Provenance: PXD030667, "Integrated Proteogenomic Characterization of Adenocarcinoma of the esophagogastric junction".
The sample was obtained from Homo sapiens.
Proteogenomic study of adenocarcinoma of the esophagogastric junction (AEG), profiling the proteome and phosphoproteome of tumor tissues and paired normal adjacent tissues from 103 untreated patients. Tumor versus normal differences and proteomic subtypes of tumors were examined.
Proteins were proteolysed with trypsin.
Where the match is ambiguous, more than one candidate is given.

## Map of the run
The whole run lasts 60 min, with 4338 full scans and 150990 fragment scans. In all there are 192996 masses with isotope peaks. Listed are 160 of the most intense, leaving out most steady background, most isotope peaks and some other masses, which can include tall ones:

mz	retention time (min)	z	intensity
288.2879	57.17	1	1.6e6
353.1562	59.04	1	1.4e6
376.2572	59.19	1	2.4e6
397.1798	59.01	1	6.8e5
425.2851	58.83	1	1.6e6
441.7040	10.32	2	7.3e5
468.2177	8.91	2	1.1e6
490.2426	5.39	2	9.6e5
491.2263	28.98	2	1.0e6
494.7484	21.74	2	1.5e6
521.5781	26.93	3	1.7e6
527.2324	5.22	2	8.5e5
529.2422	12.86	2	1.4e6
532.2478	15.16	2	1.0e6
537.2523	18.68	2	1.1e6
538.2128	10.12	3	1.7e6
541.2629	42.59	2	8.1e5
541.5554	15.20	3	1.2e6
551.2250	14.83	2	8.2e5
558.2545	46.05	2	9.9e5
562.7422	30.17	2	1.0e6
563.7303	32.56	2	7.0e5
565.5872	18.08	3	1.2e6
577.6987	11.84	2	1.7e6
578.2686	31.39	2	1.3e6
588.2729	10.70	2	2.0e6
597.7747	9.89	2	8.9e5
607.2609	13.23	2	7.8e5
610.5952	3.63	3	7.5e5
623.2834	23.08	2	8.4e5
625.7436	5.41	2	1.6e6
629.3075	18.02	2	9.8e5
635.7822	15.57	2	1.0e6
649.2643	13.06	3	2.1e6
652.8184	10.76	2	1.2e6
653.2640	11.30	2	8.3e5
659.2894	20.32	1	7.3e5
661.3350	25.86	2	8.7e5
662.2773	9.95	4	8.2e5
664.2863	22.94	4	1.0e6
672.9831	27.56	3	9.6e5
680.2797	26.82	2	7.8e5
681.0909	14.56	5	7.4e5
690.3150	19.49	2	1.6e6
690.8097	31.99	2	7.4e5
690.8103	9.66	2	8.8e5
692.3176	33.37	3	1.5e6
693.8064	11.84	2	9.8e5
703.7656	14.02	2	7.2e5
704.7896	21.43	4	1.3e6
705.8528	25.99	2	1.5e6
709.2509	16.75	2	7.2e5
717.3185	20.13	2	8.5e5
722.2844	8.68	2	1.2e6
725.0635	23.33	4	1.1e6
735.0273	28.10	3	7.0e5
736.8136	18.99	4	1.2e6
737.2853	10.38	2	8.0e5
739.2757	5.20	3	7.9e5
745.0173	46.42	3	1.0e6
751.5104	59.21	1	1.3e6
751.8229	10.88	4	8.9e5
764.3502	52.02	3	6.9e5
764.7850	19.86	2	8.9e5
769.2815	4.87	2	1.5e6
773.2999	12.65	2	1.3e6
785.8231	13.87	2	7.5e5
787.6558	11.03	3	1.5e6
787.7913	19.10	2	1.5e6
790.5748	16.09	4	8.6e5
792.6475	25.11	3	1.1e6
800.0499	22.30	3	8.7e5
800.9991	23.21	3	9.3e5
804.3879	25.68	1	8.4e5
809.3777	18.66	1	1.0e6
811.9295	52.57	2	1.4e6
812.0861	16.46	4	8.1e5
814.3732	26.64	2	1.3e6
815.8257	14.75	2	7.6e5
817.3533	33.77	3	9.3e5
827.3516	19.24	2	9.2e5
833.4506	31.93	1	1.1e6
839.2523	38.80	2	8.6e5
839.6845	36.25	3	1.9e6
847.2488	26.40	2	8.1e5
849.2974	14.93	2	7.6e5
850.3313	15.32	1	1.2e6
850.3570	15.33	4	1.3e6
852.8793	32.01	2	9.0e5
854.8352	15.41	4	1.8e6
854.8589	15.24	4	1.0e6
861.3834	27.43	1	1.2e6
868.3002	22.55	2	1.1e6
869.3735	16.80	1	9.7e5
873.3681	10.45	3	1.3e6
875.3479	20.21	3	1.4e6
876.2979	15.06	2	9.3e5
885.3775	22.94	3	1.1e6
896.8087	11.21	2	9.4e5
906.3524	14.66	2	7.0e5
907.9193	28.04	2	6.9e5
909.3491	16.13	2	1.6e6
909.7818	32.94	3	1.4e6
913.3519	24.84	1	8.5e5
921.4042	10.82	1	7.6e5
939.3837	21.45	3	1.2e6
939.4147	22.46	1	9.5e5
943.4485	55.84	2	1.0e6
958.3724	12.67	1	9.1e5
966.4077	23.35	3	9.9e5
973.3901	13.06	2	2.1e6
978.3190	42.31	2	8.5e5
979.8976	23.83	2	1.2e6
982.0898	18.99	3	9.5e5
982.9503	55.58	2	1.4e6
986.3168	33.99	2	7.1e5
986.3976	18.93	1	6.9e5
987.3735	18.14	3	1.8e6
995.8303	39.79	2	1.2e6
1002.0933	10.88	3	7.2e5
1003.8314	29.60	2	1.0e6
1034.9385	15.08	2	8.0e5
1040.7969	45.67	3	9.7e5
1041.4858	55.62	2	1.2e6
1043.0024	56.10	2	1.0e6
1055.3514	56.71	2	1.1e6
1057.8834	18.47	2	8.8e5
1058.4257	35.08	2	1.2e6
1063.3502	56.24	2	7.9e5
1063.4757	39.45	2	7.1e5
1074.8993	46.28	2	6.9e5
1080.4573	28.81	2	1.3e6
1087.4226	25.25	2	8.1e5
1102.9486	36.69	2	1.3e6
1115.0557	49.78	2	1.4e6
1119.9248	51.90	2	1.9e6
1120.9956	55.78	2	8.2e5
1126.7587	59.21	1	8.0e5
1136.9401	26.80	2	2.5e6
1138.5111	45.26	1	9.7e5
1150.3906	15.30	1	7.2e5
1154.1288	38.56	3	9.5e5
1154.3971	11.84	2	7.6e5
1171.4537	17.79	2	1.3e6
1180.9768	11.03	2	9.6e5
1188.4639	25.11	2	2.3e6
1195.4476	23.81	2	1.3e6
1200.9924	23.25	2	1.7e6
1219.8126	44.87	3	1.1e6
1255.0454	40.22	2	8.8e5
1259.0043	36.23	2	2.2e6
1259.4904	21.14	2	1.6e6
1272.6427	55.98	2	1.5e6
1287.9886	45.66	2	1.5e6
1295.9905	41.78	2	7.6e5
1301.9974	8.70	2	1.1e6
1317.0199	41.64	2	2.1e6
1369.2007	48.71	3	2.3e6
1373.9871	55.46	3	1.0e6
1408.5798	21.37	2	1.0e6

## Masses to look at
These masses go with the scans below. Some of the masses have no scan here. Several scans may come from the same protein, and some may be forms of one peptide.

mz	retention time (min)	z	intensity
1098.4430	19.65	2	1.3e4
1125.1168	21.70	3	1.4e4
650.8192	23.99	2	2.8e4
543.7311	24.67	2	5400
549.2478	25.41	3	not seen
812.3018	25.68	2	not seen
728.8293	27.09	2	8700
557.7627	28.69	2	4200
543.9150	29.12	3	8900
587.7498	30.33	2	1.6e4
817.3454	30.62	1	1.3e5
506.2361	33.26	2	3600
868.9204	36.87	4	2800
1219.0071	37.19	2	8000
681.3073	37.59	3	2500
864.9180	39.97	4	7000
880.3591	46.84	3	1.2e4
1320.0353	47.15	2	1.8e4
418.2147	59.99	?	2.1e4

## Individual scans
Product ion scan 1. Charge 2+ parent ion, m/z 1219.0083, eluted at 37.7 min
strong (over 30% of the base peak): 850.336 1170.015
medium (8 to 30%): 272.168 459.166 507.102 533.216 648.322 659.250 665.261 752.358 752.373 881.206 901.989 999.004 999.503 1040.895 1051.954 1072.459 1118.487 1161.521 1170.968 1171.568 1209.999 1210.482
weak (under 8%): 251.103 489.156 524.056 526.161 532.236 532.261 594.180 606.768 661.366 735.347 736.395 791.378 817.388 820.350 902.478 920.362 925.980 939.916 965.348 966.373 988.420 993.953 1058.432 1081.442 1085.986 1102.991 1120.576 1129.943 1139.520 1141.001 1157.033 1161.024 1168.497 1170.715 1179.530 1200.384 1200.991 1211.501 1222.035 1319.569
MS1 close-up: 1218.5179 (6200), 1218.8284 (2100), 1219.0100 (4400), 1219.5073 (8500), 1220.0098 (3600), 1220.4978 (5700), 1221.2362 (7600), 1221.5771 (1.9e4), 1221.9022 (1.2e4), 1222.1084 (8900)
Fragment ions:
ion	m/z
y2+	272.168
y5+	665.261
y7-H3PO4+	752.373
y7+	850.336
b10+	1118.487
parent-H3PO4++	1170.015
parent-H2O++	1209.999
parent-NH3++	1210.482
Plausible peptides:
  RMEDEGGFPVPQEN[+0.9840]GQPES[+79.9663]PR [55%]
From: Protein FAM83H (FAM83H, Q6ZRV2), if the peptide is right

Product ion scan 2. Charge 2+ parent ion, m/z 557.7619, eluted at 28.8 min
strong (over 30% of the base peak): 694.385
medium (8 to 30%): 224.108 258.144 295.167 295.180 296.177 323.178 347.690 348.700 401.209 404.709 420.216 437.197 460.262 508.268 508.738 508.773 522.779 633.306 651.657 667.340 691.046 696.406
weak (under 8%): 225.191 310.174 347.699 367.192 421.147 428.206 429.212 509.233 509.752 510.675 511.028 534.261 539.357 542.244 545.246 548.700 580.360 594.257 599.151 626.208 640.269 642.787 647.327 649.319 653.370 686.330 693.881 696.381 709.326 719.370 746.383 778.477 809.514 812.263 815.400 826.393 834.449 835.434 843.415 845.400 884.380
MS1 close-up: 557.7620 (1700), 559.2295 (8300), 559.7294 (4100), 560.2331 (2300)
Fragment ions:
ion	m/z
b4-H3PO4+	323.178
y6++	347.699
y3+	401.209
b4+	421.147
parent-H3PO4++	508.773
y6+	694.385
Plausible peptides:
  GS[+79.9663]PVPPVPER [60%]
From: Protein FAM83H (FAM83H, Q6ZRV2), if the peptide is right

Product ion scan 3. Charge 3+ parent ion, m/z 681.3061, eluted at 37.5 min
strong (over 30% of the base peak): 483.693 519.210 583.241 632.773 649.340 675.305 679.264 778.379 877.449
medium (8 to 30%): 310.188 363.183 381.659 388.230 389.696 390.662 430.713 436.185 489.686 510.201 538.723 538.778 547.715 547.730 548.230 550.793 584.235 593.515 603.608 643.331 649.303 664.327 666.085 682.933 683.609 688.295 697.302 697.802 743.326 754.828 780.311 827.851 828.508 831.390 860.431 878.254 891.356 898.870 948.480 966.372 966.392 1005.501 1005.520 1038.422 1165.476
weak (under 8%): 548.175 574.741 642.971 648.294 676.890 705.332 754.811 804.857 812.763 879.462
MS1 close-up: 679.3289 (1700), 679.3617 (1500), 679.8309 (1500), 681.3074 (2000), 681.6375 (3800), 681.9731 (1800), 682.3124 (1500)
Fragment ions:
ion	m/z
b3-H3PO4+	363.183
b6-H2O++	381.659
y4+	388.230
y7++	389.696
b6++	390.662
y8-NH3++	430.713
b8++	483.693
b9-H2O++	510.201
b9++	519.210
b10-H2O++	538.723
y11++	538.778
b10++	547.730
b10++ isotope	548.230
b11-NH3++	574.741
b11++	583.241
b12++	632.773
y6+	649.340
parent-H2O+++	675.305
b5+	679.264
b13-H2O++	688.295
b13++	697.302
b13++ isotope	697.802
b14-H3PO4++	705.332
y7+	778.379
b6+	780.311
b15++	827.851
y8-NH3+	860.431
y8+	877.449
b7-H2O+	891.356
y9+	948.480
b8+	966.392
y10+	1005.520
b11+	1165.476
Plausible peptides:
  RHS[+79.9663]FATEGAGAVENFAAAR [95%]
From: Protein FAM83H (FAM83H, Q6ZRV2)

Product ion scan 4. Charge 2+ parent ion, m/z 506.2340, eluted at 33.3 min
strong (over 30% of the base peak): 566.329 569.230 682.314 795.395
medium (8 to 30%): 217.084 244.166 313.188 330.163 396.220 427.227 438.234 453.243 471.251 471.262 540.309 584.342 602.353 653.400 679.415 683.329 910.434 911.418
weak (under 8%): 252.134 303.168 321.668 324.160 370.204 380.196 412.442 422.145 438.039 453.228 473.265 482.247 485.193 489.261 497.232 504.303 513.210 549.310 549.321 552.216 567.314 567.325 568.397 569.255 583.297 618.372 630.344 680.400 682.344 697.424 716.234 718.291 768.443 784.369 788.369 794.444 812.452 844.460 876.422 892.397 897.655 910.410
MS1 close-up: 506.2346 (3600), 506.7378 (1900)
Fragment ions: -
Plausible peptides: no peptide assigned

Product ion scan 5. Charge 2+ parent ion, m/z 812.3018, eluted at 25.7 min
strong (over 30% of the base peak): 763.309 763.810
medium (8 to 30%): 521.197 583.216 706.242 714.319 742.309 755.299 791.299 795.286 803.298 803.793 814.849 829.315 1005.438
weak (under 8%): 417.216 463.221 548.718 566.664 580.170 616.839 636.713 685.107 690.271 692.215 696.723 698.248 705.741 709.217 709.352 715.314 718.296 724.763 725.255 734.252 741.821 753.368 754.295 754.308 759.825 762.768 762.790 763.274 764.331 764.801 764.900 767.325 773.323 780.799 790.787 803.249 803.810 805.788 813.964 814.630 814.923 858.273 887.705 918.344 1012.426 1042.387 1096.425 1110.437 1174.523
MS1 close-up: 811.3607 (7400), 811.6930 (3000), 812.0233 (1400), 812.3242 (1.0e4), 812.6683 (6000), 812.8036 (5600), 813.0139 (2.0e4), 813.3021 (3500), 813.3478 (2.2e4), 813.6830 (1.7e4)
Fragment ions: -
Plausible peptides: unknown

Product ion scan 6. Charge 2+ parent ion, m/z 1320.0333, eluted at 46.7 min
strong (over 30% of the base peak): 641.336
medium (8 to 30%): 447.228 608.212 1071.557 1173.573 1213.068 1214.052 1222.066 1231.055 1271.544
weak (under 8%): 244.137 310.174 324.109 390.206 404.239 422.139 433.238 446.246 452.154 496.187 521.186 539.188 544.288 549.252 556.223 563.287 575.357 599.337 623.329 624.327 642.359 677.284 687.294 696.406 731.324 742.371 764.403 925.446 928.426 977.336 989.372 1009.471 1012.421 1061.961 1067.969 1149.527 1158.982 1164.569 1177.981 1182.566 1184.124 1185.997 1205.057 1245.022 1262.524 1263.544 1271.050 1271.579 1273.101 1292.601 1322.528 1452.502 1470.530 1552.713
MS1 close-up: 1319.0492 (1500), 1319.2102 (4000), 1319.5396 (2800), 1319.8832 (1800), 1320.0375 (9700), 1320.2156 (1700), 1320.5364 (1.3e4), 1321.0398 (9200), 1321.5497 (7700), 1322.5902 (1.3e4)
Fragment ions:
ion	m/z
y2+	310.174
b2+	324.109
y3+	447.228
b3+	452.154
b4-H2O+	521.186
b4+	539.188
y4+	544.288
b5-H3PO4+	608.212
y5+	641.336
y9+	1071.557
parent-H3PO4++	1271.050
parent-H3PO4++ isotope	1271.544
b13-H3PO4+	1470.530
Plausible peptides:
  RS[+79.9663]QSS[+79.9663]S[+79.9663]QGDNPLAPGYLPPHYK [35%]
  RS[+79.9663]QS[+79.9663]SS[+79.9663]QGDNPLAPGYLPPHYK [30%]
  RSQS[+79.9663]S[+79.9663]S[+79.9663]QGDNPLAPGYLPPHYK [15%]
  RS[+79.9663]QS[+79.9663]S[+79.9663]SQGDNPLAPGYLPPHYK [5%]
From: Protein FAM83H (FAM83H, Q6ZRV2)

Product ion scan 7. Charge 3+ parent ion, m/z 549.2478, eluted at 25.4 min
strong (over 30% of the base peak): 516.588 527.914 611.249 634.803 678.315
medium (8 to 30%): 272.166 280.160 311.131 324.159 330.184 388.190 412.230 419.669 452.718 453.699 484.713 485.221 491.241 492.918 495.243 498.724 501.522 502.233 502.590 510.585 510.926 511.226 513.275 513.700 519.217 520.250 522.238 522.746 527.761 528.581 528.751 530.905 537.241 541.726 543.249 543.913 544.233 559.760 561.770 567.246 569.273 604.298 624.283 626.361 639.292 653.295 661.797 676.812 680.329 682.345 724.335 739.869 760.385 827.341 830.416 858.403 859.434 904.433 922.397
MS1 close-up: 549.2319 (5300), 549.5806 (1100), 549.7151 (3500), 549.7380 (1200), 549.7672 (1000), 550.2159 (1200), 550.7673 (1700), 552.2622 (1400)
Fragment ions:
ion	m/z
y2+	272.166
b3+	324.159
b7++	388.190
y4-H3PO4+	412.230
y8-CH4SO++	452.718
y8++	484.713
y5-H3PO4+	513.275
parent-H3PO4+++	516.588
parent-CH4SO+++	527.914
parent-H2O+++	543.249
b10-H2O++	559.760
b11++	604.298
y5+	611.249
y6-H3PO4+	626.361
y11++	661.797
b6+	678.315
y6+	724.335
b8-CH4SO+	858.403
b8+	922.397
Plausible peptides:
  VSHPQEPM[+15.9949]LTAS[+79.9663]PR [98%]
From: Carboxyl-terminal PDZ ligand of neuronal nitric oxide synthase protein (NOS1AP, O75052)

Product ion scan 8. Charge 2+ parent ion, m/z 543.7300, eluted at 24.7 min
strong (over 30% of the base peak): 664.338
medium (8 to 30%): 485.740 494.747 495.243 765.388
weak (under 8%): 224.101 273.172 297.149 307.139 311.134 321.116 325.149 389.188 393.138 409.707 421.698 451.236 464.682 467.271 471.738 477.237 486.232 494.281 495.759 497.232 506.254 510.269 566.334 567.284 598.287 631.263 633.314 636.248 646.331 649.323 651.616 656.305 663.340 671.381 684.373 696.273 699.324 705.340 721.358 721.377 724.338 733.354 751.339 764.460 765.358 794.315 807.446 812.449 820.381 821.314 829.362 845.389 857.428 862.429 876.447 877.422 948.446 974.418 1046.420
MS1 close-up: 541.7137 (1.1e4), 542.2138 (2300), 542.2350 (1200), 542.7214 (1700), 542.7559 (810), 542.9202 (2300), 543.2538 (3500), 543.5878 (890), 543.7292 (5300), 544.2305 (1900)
Fragment ions:
ion	m/z
b3-H3PO4+	224.101
b4-H3PO4+	325.149
parent-H3PO4++	494.747
y4+	510.269
y5+	567.284
y6-H2O+	646.331
y6+	664.338
y7+	765.388
y8+	862.429
Plausible peptides:
  GS[+79.9663]PTPGFSTR [99%]
From: Protein FAM83H (FAM83H, Q6ZRV2)

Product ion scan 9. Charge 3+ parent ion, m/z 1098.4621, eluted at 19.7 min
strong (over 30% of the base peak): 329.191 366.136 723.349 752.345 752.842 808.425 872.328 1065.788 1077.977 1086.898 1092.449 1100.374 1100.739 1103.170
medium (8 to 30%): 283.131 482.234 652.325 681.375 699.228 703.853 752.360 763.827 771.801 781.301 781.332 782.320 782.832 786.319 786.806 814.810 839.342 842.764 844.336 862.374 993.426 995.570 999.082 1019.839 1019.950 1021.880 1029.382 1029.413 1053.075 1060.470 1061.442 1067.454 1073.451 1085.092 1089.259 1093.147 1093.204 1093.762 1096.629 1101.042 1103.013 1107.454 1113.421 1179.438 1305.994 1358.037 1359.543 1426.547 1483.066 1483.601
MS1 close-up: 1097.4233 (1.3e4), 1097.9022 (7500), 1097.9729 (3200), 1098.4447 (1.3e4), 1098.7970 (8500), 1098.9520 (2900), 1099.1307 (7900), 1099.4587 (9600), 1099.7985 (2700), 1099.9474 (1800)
Fragment ions:
ion	m/z
y3+	329.191
b7+	808.425
y15++	814.810
y16++	872.328
y19++	1029.382
parent-H3PO4+++	1065.788
y20++	1086.898
parent-H2O+++	1092.449
y21-H2O++	1113.421
y22++	1179.438
y26++	1426.547
b27++	1483.066
Plausible peptides:
  LSLQHTQQNADGQEDGESERNSNSS[+79.9663]GDPGR [30%]
  LSLQHTQQNADGQEDGESERNSNS[+79.9663]SGDPGR [30%]
  LSLQHTQQNADGQEDGESERNS[+79.9663]NSSGDPGR [15%]
  LSLQHTQQNADGQEDGES[+79.9663]ERNSNSSGDPGR [10%]
From: Carboxyl-terminal PDZ ligand of neuronal nitric oxide synthase protein (NOS1AP, O75052)

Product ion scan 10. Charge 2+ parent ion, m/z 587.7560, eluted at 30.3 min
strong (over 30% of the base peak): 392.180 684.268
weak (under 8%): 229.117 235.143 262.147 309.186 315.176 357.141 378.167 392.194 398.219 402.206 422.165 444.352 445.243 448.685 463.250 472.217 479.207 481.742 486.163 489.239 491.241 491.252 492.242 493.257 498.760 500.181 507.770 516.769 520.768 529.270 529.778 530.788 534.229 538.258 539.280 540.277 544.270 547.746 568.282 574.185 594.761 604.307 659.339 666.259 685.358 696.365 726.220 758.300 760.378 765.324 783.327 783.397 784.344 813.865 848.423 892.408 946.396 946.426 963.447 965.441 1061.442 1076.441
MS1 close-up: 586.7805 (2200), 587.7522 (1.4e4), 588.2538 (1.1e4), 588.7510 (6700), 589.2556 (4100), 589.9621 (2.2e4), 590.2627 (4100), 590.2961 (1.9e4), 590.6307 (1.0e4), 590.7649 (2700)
Fragment ions:
ion	m/z
b2+	229.117
y2+	262.147
y3-H2O+	315.176
int(DYV)	378.167
b3+	392.180
y4-H3PO4+	402.206
a4+	463.250
y5-H3PO4+	489.239
b4+	491.252
y4+	500.181
y6-H2O+	666.259
y6+	684.268
y7-H3PO4+	685.358
y7-H2O+	765.324
y7+	783.327
y8-H3PO4+	848.423
y8+	946.396
y9-H3PO4+	963.447
y9+	1061.442
Plausible peptides:
  LDYVPSS[+79.9663]ASR [50%]
  LDYVPSSAS[+79.9663]R [45%]
From: Protein FAM83H (FAM83H, Q6ZRV2)

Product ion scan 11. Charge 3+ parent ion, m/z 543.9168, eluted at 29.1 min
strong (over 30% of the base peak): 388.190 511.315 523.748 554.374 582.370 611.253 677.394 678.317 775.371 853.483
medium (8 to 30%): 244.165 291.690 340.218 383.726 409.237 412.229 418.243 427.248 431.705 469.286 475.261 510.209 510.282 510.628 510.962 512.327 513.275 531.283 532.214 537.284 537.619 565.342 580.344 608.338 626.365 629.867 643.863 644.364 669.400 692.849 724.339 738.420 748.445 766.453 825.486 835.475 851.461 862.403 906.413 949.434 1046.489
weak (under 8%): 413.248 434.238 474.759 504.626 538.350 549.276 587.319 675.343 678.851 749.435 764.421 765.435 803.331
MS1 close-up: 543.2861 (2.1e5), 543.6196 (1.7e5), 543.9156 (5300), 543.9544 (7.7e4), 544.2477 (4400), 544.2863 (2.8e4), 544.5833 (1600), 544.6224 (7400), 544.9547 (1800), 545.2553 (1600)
Relative to scan 7, this peptide measures about 15.99 Da lighter. The peaks in common include scan 7's b6+, b7++, y5+ and y6+. Moved by the same mass: scan 7's b8+ to 906.413.
Fragment ions:
ion	m/z
b7++	388.190
y4-H3PO4+	412.229
y4+	510.209
y5-H3PO4+	513.275
b5+	549.276
y5+	611.253
y6-H3PO4+	626.365
b6+	678.317
y6+	724.339
b7+	775.371
b8+	906.413
Plausible peptides:
  VSHPQEPMLTAS[+79.9663]PR [90%]
From: Carboxyl-terminal PDZ ligand of neuronal nitric oxide synthase protein (NOS1AP, O75052)

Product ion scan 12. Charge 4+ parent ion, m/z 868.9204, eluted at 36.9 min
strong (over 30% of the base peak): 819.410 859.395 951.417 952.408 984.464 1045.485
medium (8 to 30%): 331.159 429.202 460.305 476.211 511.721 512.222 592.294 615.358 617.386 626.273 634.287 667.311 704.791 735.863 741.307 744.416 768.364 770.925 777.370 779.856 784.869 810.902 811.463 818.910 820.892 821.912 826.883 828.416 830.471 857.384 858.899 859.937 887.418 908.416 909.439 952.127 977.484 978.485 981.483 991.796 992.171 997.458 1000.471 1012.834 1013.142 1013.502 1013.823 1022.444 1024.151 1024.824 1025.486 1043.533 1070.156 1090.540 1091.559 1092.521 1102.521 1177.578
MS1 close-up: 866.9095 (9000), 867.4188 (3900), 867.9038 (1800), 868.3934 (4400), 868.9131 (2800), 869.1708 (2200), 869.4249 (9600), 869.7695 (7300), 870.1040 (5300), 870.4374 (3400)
Fragment ions:
ion	m/z
y8++	476.211
y9++	511.721
y5+	592.294
y8+	951.417
y29+++	1013.142
y9+	1022.444
y30+++	1045.485
y21++	1090.540
Plausible peptides:
  AVPAPSPGPTHNS[+79.9663]PELGRPPAAGVLAPDM[+15.9949]SDKDK [30%]
  AVPAPS[+79.9663]PGPTHNSPELGRPPAAGVLAPDM[+15.9949]SDKDK [25%]
From: Protein FAM83H (FAM83H, Q6ZRV2), if the peptide is right

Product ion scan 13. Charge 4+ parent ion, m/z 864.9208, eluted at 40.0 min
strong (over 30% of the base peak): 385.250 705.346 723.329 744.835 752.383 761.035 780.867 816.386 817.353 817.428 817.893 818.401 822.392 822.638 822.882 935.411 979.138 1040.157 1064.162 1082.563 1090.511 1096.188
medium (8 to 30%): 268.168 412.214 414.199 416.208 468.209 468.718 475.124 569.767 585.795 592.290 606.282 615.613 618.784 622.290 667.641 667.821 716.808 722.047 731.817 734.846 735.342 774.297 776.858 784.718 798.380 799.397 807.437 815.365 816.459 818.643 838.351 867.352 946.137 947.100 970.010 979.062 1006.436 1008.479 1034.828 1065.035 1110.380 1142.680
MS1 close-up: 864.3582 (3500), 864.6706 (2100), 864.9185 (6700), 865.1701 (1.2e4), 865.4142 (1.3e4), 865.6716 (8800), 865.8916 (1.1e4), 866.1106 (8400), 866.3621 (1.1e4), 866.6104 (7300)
Fragment ions:
ion	m/z
b3+	268.168
y8++	468.209
y5+	592.290
y21+++	722.047
y6+	723.329
y32++++	822.392
y32++++ isotope	822.638
y32++++ 2nd isotope	822.882
y7+	838.351
y8+	935.411
y9+	1006.436
y30+++	1040.157
y21++	1082.563
y32+++	1096.188
Plausible peptides:
  AVPAPS[+79.9663]PGPTHNSPELGRPPAAGVLAPDMSDKDK [45%]
  AVPAPSPGPTHNS[+79.9663]PELGRPPAAGVLAPDMSDKDK [40%]
From: Protein FAM83H (FAM83H, Q6ZRV2)

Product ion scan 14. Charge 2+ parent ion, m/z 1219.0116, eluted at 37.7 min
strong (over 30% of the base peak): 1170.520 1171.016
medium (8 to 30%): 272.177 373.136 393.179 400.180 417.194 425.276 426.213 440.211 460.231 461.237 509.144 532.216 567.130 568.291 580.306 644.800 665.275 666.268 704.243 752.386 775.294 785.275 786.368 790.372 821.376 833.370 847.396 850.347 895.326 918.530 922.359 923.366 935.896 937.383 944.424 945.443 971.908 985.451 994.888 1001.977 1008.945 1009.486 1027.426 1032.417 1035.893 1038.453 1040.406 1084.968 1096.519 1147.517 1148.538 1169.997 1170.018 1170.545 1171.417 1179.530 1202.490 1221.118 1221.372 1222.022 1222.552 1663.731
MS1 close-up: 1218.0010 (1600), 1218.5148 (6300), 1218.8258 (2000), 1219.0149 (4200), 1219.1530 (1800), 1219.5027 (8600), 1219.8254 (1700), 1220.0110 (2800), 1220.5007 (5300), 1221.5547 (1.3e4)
Fragment ions:
ion	m/z
y2+	272.177
b3+	417.194
b4+	532.216
y5+	665.275
b7+	775.294
y7+	850.347
b8+	922.359
b8+ isotope	923.366
parent-H3PO4++	1170.018
Plausible peptides:
  RMEDEGGFPVPQEN[+0.9840]GQPES[+79.9663]PR [40%]
  RMEDEGGFPVPQENGQPES[+79.9663]PR with an M+1 precursor [20%]
From: Protein FAM83H (FAM83H, Q6ZRV2), if the peptide is right

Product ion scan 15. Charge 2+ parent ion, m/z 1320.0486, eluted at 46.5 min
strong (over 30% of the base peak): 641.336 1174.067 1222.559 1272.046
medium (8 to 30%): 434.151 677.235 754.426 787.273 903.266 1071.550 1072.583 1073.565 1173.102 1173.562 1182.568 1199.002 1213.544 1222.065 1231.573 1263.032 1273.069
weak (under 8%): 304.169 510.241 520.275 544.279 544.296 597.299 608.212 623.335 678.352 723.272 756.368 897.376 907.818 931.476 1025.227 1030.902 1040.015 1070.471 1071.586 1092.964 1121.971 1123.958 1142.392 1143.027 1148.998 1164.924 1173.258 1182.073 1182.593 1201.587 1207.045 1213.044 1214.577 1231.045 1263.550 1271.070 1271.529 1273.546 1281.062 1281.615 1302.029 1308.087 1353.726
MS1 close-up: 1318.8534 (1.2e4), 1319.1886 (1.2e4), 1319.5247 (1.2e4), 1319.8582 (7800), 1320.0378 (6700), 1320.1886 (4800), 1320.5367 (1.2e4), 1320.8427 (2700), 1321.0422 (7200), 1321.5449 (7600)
Fragment ions:
ion	m/z
b3-H2O+	434.151
y4+	544.296
b5-H3PO4+	608.212
y5+	641.336
y6+	754.426
b7-H3PO4+	903.266
y9+	1071.550
parent-H3PO4++	1271.070
Plausible peptides:
  RS[+79.9663]QSS[+79.9663]S[+79.9663]QGDNPLAPGYLPPHYK [30%]
  RSQS[+79.9663]S[+79.9663]S[+79.9663]QGDNPLAPGYLPPHYK [25%]
  RS[+79.9663]QS[+79.9663]SS[+79.9663]QGDNPLAPGYLPPHYK [20%]
  RS[+79.9663]QS[+79.9663]S[+79.9663]SQGDNPLAPGYLPPHYK [10%]
From: Protein FAM83H (FAM83H, Q6ZRV2)

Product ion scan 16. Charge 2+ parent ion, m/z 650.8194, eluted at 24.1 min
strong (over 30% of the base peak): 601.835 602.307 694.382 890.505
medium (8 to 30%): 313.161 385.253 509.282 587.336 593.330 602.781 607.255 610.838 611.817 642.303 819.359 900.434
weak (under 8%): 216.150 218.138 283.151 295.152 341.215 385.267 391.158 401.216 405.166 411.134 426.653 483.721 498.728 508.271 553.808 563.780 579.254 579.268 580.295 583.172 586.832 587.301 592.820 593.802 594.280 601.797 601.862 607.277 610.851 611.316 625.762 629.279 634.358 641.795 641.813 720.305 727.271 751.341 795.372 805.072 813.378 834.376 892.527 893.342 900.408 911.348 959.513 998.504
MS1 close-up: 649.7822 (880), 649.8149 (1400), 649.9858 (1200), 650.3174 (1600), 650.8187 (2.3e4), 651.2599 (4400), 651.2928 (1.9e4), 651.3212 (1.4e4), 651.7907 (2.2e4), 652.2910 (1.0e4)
Fragment ions:
ion	m/z
b3-H3PO4+	313.161
y3+	401.216
b3+	411.134
b5-H3PO4+	509.282
y5-NH3+	580.295
parent-H3PO4++	601.835
b5+	607.255
parent-H2O++	641.813
parent-NH3++	642.303
y6+	694.382
y8+	890.505
b8+	900.434
y9-H3PO4+	959.513
Plausible peptides:
  RSS[+79.9663]PVPPVPER [75%]
From: Protein FAM83H (FAM83H, Q6ZRV2), if the peptide is right

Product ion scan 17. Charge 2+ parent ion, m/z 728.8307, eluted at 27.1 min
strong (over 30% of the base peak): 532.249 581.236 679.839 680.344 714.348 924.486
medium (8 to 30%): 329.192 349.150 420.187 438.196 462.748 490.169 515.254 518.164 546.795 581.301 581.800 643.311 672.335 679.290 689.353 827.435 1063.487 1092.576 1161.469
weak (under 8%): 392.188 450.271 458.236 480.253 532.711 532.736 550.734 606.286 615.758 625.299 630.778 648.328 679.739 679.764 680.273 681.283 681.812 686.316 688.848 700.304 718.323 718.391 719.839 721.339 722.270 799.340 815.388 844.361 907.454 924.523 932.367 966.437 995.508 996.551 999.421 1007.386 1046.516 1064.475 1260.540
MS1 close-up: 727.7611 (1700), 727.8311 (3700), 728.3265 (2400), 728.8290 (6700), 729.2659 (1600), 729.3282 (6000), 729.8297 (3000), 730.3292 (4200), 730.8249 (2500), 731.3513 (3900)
Fragment ions:
ion	m/z
b5+	450.271
y4+	458.236
y12-H3PO4++	532.249
y11++	532.711
y12++	581.236
y13++	630.778
y14++	679.290
parent-H3PO4++	679.839
parent-H3PO4++ isotope	680.344
y7+	686.316
parent-H2O++	719.839
y11-H3PO4+	966.437
b11+	999.421
y10+	1007.386
y12-H3PO4+	1063.487
y12+	1161.469
y13+	1260.540
Plausible peptides:
  VPVPGPGS[+79.9663]GGNGPER [98%]
From: Protein FAM83H (FAM83H, Q6ZRV2)

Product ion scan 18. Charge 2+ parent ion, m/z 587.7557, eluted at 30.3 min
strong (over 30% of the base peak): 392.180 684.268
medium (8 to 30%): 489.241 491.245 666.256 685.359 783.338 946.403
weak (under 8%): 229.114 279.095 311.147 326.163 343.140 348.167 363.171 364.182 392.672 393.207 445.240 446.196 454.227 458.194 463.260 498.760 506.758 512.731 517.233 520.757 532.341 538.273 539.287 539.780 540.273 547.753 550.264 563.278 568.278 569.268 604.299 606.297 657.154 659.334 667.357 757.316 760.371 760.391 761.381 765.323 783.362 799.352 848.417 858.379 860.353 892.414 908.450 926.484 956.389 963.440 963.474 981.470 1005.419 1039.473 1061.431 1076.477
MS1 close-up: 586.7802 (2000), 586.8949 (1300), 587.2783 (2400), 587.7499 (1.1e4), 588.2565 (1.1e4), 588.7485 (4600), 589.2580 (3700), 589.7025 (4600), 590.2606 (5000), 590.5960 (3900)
Fragment ions:
ion	m/z
b2+	229.114
int(DY)	279.095
a3+	364.182
b3+	392.180
y5-H3PO4+	489.241
b4+	491.245
y6-H2O+	666.256
y6+	684.268
y7-H3PO4+	685.359
y7-H2O+	765.323
y7+	783.338
y8-H3PO4+	848.417
y8+	946.403
y9-H3PO4+	963.440
y9+	1061.431
Plausible peptides:
  LDYVPSSAS[+79.9663]R [45%]
  LDYVPSS[+79.9663]ASR [35%]
  LDYVPS[+79.9663]SASR [15%]
From: Protein FAM83H (FAM83H, Q6ZRV2)

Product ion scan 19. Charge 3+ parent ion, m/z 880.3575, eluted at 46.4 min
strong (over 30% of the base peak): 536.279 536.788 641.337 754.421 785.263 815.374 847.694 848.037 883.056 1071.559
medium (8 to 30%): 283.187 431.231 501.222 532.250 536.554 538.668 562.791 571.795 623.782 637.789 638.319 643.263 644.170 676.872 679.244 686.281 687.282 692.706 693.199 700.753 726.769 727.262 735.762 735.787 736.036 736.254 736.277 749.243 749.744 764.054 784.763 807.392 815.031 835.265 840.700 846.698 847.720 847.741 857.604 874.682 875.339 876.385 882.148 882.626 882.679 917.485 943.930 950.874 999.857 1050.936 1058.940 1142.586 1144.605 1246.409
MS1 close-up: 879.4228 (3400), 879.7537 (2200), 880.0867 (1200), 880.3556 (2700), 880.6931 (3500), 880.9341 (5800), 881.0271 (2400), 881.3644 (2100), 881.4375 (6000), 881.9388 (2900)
Fragment ions:
ion	m/z
y9++	536.279
y10++	571.795
y5+	641.337
b10++	644.170
y12++	676.872
b11++	692.706
b13-H3PO4++	735.762
b12++	749.243
y6+	754.421
b13++	784.763
b13++ isotope	785.263
parent-H3PO4+++	847.694
parent-NH3+++	874.682
y7+	917.485
b17-H3PO4++	950.874
b17++	999.857
y18++	1050.936
y9+	1071.559
y10+	1142.586
Plausible peptides:
  RSQS[+79.9663]S[+79.9663]S[+79.9663]QGDNPLAPGYLPPHYK [30%]
  RS[+79.9663]QSS[+79.9663]S[+79.9663]QGDNPLAPGYLPPHYK [25%]
  RS[+79.9663]QS[+79.9663]SS[+79.9663]QGDNPLAPGYLPPHYK [15%]
  RS[+79.9663]QS[+79.9663]S[+79.9663]SQGDNPLAPGYLPPHYK [15%]
From: Protein FAM83H (FAM83H, Q6ZRV2)

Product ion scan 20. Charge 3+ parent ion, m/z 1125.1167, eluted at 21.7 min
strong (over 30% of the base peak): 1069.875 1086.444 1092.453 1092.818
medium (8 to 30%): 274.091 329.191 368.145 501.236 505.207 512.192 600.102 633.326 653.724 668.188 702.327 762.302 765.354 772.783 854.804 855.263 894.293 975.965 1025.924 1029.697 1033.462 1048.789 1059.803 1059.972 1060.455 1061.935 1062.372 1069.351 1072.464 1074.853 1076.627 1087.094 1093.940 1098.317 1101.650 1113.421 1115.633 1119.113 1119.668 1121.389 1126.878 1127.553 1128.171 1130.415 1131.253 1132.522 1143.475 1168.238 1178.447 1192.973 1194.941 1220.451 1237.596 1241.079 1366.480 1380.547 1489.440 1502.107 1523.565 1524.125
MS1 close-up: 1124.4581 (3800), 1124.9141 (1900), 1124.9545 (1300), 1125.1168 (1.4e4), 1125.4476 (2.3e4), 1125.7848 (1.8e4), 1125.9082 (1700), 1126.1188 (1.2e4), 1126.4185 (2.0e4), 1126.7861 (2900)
Fragment ions:
ion	m/z
y3+	329.191
y5+	501.236
y11++	653.724
b13-H2O++	702.327
b19-NH3++	1025.924
parent-H3PO4+++	1092.453
y20++	1126.878
Plausible peptides:
  LSLQHTQQNADGQEDGESERNSNS[+79.9663]S[+79.9663]GDPGR [20%]
  LSLQHTQQNADGQEDGESERNS[+79.9663]NSS[+79.9663]GDPGR [15%]
  LSLQHTQQNADGQEDGES[+79.9663]ERNSNSS[+79.9663]GDPGR [10%]
  LSLQHTQQNADGQEDGESERNS[+79.9663]NS[+79.9663]SGDPGR [5%]
From: Carboxyl-terminal PDZ ligand of neuronal nitric oxide synthase protein (NOS1AP, O75052), if the peptide is right

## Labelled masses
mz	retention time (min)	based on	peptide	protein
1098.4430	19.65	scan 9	LSLQHTQQNADGQEDGESERNSNSS[+79.9663]GDPGR (site uncertain)	NOS1AP
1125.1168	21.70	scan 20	LSLQHTQQNADGQEDGESERNSNS[+79.9663]S[+79.9663]GDPGR (only a guess)	NOS1AP, if the peptide is right
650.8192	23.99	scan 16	RSS[+79.9663]PVPPVPER (uncertain)	FAM83H, if the peptide is right
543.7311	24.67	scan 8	GS[+79.9663]PTPGFSTR	FAM83H
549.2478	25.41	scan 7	VSHPQEPM[+15.9949]LTAS[+79.9663]PR	NOS1AP
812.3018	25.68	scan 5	unknown	-
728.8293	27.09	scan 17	VPVPGPGS[+79.9663]GGNGPER	FAM83H
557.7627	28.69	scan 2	GS[+79.9663]PVPPVPER (uncertain)	FAM83H, if the peptide is right
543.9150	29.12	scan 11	VSHPQEPMLTAS[+79.9663]PR	NOS1AP
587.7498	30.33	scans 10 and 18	LDYVPSS[+79.9663]ASR (site uncertain)	FAM83H
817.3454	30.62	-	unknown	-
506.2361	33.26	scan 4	unknown	-
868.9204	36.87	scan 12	AVPAPSPGPTHNS[+79.9663]PELGRPPAAGVLAPDM[+15.9949]SDKDK (only a guess)	FAM83H, if the peptide is right
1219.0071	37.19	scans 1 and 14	RMEDEGGFPVPQEN[+0.9840]GQPES[+79.9663]PR (uncertain)	FAM83H, if the peptide is right
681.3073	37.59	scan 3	RHS[+79.9663]FATEGAGAVENFAAAR	FAM83H
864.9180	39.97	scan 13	AVPAPS[+79.9663]PGPTHNSPELGRPPAAGVLAPDMSDKDK (site uncertain)	FAM83H
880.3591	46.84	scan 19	RSQS[+79.9663]S[+79.9663]S[+79.9663]QGDNPLAPGYLPPHYK (site uncertain)	FAM83H
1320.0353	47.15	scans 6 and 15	RS[+79.9663]QSS[+79.9663]S[+79.9663]QGDNPLAPGYLPPHYK (site uncertain)	FAM83H
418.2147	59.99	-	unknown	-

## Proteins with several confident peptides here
- Scans 3, 6, 8, 10, 13, 15, 17, 18 and 19: 6 peptides of Protein FAM83H (FAM83H, Q6ZRV2). These scans cover residues 4-25, 409-427, 508-517, 640-654, 880-889 and 1056-1089 of its 1179 residues. Scans 1, 2, 12, 14 and 16 may belong here too.
- Scans 7, 9 and 11: 2 peptides of Carboxyl-terminal PDZ ligand of neuronal nitric oxide synthase protein (NOS1AP, O75052). These scans cover residues 171-200 and 255-268 of its 506 residues. Scan 20 may belong here too.